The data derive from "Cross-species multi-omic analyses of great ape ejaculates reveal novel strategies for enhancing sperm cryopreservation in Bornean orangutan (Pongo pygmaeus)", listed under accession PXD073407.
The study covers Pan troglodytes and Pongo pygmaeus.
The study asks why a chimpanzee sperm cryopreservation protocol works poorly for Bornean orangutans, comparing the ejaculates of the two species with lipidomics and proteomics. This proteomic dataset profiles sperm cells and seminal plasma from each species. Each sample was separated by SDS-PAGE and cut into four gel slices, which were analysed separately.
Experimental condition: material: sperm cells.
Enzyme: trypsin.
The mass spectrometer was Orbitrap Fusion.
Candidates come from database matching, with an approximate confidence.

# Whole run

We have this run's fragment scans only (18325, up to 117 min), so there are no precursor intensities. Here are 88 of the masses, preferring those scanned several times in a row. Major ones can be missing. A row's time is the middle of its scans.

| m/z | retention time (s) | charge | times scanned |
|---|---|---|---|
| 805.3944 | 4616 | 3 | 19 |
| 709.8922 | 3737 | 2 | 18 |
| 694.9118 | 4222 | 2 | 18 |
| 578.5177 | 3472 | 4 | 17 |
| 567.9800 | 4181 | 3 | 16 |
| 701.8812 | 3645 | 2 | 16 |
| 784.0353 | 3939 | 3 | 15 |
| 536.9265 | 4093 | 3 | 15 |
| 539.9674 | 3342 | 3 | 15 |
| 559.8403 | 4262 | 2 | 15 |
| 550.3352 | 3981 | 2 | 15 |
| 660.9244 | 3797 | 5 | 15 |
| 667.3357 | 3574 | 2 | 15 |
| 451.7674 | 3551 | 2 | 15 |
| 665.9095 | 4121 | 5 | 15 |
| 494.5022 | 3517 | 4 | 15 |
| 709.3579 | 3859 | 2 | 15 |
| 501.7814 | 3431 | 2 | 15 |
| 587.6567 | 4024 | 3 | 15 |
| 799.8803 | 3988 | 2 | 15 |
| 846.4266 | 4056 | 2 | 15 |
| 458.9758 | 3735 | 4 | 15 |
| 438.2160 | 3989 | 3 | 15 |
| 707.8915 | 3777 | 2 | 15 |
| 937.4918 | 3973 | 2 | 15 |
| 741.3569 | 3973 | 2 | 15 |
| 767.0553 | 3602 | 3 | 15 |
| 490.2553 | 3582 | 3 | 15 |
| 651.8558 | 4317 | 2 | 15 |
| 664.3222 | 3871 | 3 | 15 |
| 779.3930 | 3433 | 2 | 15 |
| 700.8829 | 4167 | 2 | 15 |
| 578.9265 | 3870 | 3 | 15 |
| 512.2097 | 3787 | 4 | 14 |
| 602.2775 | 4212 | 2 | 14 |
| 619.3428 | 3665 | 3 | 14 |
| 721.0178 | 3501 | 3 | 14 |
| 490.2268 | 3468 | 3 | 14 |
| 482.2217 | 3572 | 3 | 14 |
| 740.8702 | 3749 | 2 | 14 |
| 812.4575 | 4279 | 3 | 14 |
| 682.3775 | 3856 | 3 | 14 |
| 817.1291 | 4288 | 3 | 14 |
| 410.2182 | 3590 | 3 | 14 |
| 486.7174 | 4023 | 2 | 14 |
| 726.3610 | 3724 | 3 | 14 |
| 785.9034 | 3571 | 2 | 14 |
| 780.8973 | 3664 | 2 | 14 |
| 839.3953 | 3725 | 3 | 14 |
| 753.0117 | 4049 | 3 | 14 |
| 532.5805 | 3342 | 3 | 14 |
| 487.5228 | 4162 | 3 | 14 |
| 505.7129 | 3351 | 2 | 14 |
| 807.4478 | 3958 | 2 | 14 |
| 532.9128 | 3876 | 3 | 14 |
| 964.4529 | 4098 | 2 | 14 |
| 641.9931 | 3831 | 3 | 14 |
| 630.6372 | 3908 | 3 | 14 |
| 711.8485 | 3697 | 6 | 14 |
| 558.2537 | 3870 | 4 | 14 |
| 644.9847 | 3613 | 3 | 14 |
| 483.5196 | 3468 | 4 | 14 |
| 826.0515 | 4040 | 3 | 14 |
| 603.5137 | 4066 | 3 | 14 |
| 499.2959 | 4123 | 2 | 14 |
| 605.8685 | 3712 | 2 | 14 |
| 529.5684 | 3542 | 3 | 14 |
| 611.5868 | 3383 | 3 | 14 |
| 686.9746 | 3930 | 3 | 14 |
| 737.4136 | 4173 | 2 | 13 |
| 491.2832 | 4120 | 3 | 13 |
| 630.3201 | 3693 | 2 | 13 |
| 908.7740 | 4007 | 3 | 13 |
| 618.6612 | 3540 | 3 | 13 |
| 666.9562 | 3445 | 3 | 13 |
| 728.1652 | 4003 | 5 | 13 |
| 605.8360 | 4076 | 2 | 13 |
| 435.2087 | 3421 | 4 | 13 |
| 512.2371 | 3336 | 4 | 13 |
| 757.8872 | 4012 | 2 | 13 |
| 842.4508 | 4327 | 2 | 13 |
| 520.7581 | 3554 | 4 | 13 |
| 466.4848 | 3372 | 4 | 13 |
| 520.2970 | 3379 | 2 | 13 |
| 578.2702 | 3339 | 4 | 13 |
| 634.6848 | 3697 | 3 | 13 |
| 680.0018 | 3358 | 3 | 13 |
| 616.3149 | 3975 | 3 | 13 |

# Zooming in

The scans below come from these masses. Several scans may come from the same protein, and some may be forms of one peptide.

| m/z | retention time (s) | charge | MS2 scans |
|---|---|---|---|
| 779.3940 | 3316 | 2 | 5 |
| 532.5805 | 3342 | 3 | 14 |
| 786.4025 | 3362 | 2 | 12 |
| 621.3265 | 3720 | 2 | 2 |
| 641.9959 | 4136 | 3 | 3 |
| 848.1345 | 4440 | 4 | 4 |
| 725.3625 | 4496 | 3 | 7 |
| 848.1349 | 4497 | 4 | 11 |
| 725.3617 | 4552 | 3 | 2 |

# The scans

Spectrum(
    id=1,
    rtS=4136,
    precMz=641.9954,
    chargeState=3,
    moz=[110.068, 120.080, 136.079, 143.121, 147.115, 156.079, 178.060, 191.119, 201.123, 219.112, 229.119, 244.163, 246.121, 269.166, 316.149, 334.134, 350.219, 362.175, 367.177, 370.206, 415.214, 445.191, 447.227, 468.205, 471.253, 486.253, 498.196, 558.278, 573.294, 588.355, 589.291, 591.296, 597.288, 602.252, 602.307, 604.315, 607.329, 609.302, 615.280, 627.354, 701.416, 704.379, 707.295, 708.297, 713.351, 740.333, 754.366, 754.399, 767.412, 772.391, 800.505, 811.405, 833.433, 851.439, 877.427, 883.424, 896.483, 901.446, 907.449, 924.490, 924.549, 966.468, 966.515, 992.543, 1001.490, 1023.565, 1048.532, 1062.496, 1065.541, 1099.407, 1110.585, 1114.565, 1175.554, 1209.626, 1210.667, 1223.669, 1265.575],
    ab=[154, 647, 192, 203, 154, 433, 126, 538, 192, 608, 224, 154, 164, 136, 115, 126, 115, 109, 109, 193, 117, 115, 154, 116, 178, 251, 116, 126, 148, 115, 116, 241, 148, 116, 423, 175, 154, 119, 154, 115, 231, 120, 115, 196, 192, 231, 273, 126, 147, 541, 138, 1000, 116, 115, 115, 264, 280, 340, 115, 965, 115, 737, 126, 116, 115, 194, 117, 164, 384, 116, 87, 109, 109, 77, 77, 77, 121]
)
Annotation:
y1 +H 156.08
y2 +I 269.17
y3 +T 370.21
y4 +T 471.25
y5 +M 602.31
y7 +GL 772.39
y8 +E 901.45
b3 +VIH 350.22
b5 +EQ 607.33
b6 +F 754.40
b7 +G 811.41
b8 +I 924.49
b9 +V 1023.57
b11 +EG 1209.63
y8-H2O 883.42
b8-NH3 907.45
int. LMTT 447.23
H immonium 110.07
F immonium 120.08
Leading candidate: VIHEQFGIVEGLMTTIH
Certainty: confident
From: Glyceraldehyde-3-phosphate dehydrogenase (GAPDHS, H2QG30)

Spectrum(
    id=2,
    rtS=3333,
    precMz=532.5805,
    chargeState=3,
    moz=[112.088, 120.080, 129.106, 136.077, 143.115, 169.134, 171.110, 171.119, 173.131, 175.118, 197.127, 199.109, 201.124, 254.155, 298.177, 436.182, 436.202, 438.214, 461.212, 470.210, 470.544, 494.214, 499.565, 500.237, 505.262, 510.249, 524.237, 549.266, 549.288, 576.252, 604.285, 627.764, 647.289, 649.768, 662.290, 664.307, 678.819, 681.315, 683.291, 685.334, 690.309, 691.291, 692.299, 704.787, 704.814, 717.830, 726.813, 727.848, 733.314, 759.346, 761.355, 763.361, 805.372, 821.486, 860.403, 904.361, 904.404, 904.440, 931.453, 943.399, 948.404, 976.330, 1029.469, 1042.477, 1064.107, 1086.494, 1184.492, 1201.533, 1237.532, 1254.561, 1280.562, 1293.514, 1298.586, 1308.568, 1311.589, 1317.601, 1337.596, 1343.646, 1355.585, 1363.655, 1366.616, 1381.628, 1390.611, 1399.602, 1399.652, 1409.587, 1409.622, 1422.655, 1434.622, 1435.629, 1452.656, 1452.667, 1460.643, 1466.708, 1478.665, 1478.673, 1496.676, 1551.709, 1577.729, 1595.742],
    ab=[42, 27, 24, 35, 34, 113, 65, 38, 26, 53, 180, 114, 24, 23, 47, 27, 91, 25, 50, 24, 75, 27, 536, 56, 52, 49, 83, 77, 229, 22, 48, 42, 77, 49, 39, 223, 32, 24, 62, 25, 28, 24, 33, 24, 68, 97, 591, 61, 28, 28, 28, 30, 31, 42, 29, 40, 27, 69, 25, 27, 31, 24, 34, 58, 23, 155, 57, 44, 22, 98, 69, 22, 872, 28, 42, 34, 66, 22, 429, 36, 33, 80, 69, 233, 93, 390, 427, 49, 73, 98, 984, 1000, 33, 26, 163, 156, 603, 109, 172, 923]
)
Annotation:
y1 +R 175.12
y3 +TC[+57.0215] 436.20
y4 +L 549.29
y8^2 494.21
y9 +V 1086.49
y10 +D 1201.53
y11 +P 1298.59
y12 +T 1399.60
y13 +P 1496.68
y13^3 499.57
b2 +VP 197.13
b3 +T 298.18
b5 +PD 510.25
y10-NH3 1184.49
y11-H2O 1280.56
y12-H2O 1381.63
y13-H2O 1478.67
b10-H2O 1029.47
a2 169.13
prec 1595.74
R-NH3 immonium 112.09
Leading candidate: VPTPDVSVVDLTC[+57.0215]R + a calcium ion in place of two protons (+37.947 Da) (site open)
Certainty: probable
From: Glyceraldehyde-3-phosphate dehydrogenase (GAPDHS, H2QG30)

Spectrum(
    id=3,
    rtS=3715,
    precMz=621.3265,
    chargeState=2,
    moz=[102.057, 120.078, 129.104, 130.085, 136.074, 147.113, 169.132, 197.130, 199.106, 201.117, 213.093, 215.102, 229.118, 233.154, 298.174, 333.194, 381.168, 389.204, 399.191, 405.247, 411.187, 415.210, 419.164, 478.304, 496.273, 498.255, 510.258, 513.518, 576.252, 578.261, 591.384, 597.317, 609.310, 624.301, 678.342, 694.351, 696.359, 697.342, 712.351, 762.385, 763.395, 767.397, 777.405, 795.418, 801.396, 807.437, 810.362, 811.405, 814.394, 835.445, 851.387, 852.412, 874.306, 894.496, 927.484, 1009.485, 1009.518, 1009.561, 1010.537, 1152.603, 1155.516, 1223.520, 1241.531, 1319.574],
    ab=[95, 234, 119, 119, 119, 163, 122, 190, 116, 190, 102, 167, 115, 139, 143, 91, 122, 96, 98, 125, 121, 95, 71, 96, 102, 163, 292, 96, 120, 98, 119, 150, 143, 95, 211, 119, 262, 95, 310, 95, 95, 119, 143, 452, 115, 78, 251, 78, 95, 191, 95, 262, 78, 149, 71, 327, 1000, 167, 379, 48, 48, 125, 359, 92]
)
Relative to scan 2, the neutral mass is about 354.08 Da lighter. Recurring here: scan 2's b2, b3 and b5.
Annotation:
y2 +LT 233.15
b2 +VP 197.13
b3 +T 298.17
b5 +PD 510.26
b7 +VS 696.36
b8 +V 795.42
b9 +V 894.50
b10 +D 1009.52
b7-H2O 678.34
b8-H2O 777.41
a2 169.13
int. PDVS 399.19
int. PTPD 411.19
int. PDVSV 498.26
Leading candidate: VPTPDVSVVDLT
Certainty: confident
From: Glyceraldehyde-3-phosphate dehydrogenase (GAPDHS, H2QG30)

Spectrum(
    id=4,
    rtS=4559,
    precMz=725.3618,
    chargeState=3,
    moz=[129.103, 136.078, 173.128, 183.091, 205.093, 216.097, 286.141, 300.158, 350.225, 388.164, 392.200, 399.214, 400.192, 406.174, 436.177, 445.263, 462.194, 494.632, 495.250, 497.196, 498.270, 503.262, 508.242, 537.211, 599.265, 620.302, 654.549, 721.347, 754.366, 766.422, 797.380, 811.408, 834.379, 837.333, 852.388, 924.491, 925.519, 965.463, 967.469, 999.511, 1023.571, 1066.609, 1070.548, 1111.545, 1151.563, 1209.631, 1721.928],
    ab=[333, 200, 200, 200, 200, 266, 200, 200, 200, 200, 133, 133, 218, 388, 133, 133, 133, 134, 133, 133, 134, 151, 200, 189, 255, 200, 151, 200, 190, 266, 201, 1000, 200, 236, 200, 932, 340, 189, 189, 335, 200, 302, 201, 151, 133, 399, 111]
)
Compared with scan 1, this peptide measures about 250.10 Da heavier. Recurring here: that scan's b3, b7, b8, b9 and b11. Moved by the same mass: that scan's y1 to 406.17 (y3 here), y3 to 620.30 (y5 here), y4 to 721.35 (y6 here), y5 to 852.39 (y7 here), y8 to 1151.56 (y10 here).
Annotation:
y3 +HSY 406.17
y5 +TI 620.30
y6 +T 721.35
y7 +M 852.39
y8 +L 965.46
y10 +EG 1151.56
b3 +VIH 350.23
b7 811.41
b8 +I 924.49
b9 +V 1023.57
b11 +EG 1209.63
y3-H2O 388.16
y7-H2O 834.38
int. VEG 286.14
int. EQFG 462.19
Y immonium 136.08
Leading candidate: VIHEQFGIVEGLMTTIHSY
Certainty: confident
From: Glyceraldehyde-3-phosphate dehydrogenase (GAPDHS, H2QG30)

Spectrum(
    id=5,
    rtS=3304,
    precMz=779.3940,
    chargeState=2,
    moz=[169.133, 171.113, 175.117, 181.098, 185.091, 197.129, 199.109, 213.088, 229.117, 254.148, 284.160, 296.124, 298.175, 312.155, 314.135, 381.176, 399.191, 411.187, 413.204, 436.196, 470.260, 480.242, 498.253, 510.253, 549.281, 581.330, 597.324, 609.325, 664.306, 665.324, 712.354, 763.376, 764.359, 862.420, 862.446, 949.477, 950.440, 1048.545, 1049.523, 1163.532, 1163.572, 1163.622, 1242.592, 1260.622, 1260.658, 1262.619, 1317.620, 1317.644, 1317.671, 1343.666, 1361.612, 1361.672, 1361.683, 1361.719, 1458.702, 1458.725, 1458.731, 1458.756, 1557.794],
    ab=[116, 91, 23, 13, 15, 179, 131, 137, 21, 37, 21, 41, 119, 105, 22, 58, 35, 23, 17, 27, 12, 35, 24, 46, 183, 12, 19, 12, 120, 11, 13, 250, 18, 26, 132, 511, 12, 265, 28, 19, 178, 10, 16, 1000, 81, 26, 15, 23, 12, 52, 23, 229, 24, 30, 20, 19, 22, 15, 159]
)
Compared with scan 2, the neutral mass is about 37.95 Da lighter. The peaks in common include that scan's b2, b3, b5, y1, y3 and y4. Moved by the same mass: that scan's y9 to 1048.55, y10 to 1163.57, y11 to 1260.62, y12 to 1361.67, y13 to 1458.73.
Annotation:
y1 +R 175.12
y3 +TC[+57.0215] 436.20
y4 +L 549.28
y5 +D 664.31
y6 +V 763.38
y7 +V 862.45
y8 +S 949.48
y9 +V 1048.55
y10 +D 1163.57
y11 +P 1260.62
y12 +T 1361.67
y13 +P 1458.73
b2 +VP 197.13
b3 +T 298.18
b5 +PD 510.25
b6 +V 609.33
y12-H2O 1343.67
a2 169.13
a6 581.33
prec 1557.79
int. PT-CO 171.11
int. PT-H2O 181.10
int. PD-CO 185.09
int. PT 199.11
int. PD 213.09
int. DL 229.12
int. TPD-H2O 296.12
int. PDV 312.16
int. TPD 314.14
int. PTPD 411.19
int. TPDV 413.20
int. PDVSV 498.25
int. PDVSVV 597.32
Leading candidate: VPTPDVSVVDLTC[+57.0215]R
Certainty: confident
From: Glyceraldehyde-3-phosphate dehydrogenase (GAPDHS, H2QG30)

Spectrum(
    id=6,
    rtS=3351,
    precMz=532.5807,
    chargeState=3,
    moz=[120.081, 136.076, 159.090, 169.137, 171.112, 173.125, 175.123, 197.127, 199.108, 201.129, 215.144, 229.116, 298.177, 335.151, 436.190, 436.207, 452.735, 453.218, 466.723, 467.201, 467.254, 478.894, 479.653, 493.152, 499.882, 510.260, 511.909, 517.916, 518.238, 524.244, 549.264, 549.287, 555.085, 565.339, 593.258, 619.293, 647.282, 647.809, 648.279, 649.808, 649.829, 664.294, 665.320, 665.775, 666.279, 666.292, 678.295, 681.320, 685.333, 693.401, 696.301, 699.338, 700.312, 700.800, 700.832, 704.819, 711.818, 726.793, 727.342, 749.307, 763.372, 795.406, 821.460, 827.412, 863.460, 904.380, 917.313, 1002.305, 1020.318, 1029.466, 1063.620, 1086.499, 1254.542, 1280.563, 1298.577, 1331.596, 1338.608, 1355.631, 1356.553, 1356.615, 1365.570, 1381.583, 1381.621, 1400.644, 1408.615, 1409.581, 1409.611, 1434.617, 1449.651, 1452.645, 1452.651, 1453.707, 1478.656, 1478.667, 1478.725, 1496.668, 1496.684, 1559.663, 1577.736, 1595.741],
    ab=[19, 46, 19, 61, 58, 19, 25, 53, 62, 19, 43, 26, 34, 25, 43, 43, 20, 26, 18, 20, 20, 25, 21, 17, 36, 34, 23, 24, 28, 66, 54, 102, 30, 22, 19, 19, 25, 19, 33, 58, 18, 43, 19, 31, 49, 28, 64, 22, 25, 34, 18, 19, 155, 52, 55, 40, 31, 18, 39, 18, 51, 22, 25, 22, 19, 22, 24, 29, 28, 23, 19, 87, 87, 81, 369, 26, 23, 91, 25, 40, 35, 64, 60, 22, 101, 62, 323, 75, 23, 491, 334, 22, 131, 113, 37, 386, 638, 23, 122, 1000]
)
Annotation: no ion series assigned
Leading candidate: unidentified

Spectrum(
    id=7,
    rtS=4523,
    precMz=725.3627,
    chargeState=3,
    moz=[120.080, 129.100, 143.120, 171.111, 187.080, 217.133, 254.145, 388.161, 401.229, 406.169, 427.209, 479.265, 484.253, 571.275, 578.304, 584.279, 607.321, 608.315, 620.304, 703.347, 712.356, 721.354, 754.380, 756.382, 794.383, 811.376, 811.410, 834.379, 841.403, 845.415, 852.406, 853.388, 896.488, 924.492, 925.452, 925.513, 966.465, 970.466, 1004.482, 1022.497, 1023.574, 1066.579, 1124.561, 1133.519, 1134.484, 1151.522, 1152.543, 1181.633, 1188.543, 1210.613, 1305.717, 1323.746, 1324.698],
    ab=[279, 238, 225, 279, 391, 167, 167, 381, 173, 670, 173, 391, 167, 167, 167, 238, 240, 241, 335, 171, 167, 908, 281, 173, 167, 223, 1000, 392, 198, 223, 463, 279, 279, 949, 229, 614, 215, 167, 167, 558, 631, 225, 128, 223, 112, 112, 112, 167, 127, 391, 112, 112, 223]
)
Same precursor as scan 4. Shared peaks include scan 4's b7, b8, b9, y3, y5, y6 and y7.
Annotation:
y3 +HSY 406.17
y5 +TI 620.30
y6 +T 721.35
y7 +M 852.41
y9 +GL 1022.50
y10 +E 1151.52
b4 479.27
b5 +Q 607.32
b6 +F 754.38
b7 +G 811.41
b8 +I 924.49
b9 +V 1023.57
y3-H2O 388.16
y6-H2O 703.35
y7-H2O 834.38
y9-H2O 1004.48
y10-H2O 1133.52
b7-NH3 794.38
F immonium 120.08
Leading candidate: VIHEQFGIVEGLMTTIHSY
Certainty: confident
From: Glyceraldehyde-3-phosphate dehydrogenase (GAPDHS, H2QG30)

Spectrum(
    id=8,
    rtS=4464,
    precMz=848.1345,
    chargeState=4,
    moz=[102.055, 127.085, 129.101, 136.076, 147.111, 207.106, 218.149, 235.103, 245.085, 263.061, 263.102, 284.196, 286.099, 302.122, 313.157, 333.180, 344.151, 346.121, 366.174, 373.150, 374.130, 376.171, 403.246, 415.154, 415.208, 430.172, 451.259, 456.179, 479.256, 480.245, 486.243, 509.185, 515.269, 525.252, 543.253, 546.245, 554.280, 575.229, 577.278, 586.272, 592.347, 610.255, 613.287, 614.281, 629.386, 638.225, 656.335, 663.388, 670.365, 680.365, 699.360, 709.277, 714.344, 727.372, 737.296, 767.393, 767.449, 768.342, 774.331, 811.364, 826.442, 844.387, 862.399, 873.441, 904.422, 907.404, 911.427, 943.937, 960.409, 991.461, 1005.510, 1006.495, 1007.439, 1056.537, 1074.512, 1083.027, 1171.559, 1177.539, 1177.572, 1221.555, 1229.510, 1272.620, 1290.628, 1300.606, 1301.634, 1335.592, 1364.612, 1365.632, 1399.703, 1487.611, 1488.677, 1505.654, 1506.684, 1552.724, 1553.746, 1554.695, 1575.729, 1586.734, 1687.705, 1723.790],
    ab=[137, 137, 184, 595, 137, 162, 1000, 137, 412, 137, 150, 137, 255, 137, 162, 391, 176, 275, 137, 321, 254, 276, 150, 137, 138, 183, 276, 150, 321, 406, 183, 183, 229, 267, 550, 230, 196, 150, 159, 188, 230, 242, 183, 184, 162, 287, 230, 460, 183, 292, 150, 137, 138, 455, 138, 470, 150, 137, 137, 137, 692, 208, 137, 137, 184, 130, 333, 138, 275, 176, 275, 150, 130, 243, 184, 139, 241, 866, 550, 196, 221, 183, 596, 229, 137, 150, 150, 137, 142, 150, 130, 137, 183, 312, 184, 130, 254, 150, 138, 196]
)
Annotation: no ion series assigned
Leading candidate: none found

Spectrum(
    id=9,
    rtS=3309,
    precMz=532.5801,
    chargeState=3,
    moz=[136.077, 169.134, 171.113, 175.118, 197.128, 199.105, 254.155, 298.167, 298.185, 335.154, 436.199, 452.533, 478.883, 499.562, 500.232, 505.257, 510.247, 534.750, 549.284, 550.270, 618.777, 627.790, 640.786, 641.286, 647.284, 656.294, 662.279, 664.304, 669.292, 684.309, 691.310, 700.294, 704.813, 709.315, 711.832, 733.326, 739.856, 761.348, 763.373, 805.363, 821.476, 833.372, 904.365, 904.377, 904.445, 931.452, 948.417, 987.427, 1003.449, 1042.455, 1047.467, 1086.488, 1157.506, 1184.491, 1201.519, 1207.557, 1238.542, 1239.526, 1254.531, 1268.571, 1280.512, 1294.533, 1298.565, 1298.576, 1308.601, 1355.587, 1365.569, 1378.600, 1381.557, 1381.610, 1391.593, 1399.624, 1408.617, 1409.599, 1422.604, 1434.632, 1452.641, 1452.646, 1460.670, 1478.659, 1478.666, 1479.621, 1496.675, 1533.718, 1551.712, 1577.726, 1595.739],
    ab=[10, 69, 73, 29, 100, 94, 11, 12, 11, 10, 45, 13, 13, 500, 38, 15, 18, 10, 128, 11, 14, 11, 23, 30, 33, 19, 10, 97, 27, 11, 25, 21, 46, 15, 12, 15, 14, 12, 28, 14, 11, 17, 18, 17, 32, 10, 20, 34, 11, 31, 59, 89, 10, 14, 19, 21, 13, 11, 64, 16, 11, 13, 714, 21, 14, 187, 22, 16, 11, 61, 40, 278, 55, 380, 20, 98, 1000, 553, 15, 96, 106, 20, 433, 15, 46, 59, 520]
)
Annotation: no ion series assigned
Leading candidate: no reliable match

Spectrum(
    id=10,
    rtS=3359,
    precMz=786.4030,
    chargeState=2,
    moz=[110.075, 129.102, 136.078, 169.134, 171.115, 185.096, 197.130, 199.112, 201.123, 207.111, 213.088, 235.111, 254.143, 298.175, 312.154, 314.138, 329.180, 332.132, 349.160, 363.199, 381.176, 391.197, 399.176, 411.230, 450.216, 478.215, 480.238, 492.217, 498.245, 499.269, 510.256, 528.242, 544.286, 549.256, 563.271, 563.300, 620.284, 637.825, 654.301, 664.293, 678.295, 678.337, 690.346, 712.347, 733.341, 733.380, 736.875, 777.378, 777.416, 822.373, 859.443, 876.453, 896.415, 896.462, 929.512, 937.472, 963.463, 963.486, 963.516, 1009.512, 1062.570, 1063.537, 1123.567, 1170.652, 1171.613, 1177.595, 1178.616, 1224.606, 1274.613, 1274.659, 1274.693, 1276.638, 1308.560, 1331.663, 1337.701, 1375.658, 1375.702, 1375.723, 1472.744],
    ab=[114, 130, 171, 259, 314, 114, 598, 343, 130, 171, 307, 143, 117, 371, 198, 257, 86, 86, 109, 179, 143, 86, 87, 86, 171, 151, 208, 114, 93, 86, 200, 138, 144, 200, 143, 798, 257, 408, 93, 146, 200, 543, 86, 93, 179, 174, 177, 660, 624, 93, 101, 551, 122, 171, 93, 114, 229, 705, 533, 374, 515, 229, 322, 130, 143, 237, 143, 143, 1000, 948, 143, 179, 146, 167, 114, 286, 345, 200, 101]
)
Compared with scan 5, this peptide measures about 14.02 Da heavier. The peaks in common include that scan's b2, b3 and b5. Shifted by that mass: scan 5's y3 to 450.22, y4 to 563.30, y5 to 678.34, y6 to 777.38, y7 to 876.45.
Annotation:
y2 +C[+57.0215]R[+14.0157] 349.16
y3 +T 450.22
y4 +L 563.30
y5 +D 678.34
y6 +V 777.38
y7 +V 876.45
y8 +S 963.49
y9 +V 1062.57
y10 +D 1177.60
y11 +P 1274.66
y11^2 637.83
y12 +T 1375.70
y13 +P 1472.74
y13^2 736.88
b2 +VP 197.13
b3 +T 298.18
b5 +PD 510.26
b10 1009.51
y2-NH3 332.13
y7-NH3 859.44
a2 169.13
prec-H2O^2 777.42
int. PD 213.09
int. PDV 312.15
int. TPD 314.14
Leading candidate: VPTPDVSVVDLTC[+57.0215]R[+14.0157]
Certainty: probable
From: Glyceraldehyde-3-phosphate dehydrogenase (GAPDHS, H2QG30)

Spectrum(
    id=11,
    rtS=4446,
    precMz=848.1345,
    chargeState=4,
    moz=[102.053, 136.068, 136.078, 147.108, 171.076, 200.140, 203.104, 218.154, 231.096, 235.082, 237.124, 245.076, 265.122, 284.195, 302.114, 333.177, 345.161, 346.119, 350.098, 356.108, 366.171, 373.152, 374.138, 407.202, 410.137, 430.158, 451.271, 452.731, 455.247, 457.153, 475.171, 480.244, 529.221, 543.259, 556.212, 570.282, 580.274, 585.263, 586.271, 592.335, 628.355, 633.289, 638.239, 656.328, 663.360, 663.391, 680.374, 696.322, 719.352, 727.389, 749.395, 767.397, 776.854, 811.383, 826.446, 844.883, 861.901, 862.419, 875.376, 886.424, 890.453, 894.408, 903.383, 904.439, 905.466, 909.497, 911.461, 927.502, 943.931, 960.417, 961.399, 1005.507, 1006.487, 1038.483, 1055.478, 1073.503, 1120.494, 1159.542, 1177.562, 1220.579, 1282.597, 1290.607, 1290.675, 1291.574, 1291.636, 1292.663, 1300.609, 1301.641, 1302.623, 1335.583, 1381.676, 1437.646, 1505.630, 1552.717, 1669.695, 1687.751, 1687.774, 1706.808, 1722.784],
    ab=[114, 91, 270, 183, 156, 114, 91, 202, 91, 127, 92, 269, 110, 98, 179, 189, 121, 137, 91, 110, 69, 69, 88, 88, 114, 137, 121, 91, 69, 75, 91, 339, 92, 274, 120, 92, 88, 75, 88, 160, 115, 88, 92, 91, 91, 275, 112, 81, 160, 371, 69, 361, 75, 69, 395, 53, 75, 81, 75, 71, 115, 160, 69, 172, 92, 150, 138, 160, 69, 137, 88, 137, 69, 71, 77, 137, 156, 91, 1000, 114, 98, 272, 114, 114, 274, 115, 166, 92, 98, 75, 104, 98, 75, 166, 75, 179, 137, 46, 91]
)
Annotation:
y2 +AK 218.15
y3 +D 333.18
y4 +F 480.24
y6 +SI 680.37
y7 +S 767.40
y8 +H 904.44
y8^2 452.73
y9 +T 1005.51
y11 +GD 1177.56
y12 +L 1290.61
y13^2 +F 719.35
y14 +D 1552.72
y14^2 776.85
y27^3 1006.49
b3 +GPM[+15.9949] 302.11
b4 +A 373.15
b6 +GI 543.26
b8 +LA 727.39
b9 +Y 890.45
y2-H2O 200.14
y7-H2O 749.40
y8-H2O 886.42
y11-H2O 1159.54
y11-H2O^2 580.27
y15-H2O 1722.78
y15-H2O^2 861.90
b9-CH4SO 826.45
b13-CH4SO 1300.61
a4 345.16
int. GIL 284.20
int. TEDE 475.17
Y immonium 136.08
Leading candidate: GPM[+15.9949]AGILAYTEDEVVSM[+57.0215]DFLGDTHSSIFDAK
Certainty: possible
Other candidates: GPM[+15.9949]AGILAYTEDE[+57.0215]VVSMDFLGDTHSSIFDAK - unlikely; GPM[+15.9949]AGILAYTE[+57.0215]DEVVSMDFLGDTHSSIFDAK - unlikely
These differ only in where the modification sits.
From: Glyceraldehyde-3-phosphate dehydrogenase (GAPDHS, H2QG30), if the peptide is right

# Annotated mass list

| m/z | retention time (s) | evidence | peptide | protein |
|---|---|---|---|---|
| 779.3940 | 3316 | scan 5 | VPTPDVSVVDLTC[+57.0215]R | GAPDHS |
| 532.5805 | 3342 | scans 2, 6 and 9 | VPTPDVSVVDLTC[+57.0215]R + a calcium ion in place of two protons (+37.947 Da) (site open) | GAPDHS |
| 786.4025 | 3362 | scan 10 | VPTPDVSVVDLTC[+57.0215]R[+14.0157] | GAPDHS |
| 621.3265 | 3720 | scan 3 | VPTPDVSVVDLT | GAPDHS |
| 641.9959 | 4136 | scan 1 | VIHEQFGIVEGLMTTIH | GAPDHS |
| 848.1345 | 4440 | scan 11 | GPM[+15.9949]AGILAYTEDEVVSM[+57.0215]DFLGDTHSSIFDAK (uncertain) | GAPDHS, if the peptide is right |
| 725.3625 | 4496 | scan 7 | VIHEQFGIVEGLMTTIHSY | GAPDHS |
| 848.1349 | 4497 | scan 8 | no label | - |
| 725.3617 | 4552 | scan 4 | VIHEQFGIVEGLMTTIHSY | GAPDHS |

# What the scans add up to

- Scans 1, 2, 3, 4, 5, 7 and 10: 4 peptides of Glyceraldehyde-3-phosphate dehydrogenase (GAPDHS, H2QG30). These scans cover residues 235-253 and 307-320 of its 408 residues. Scan 11 may belong here too.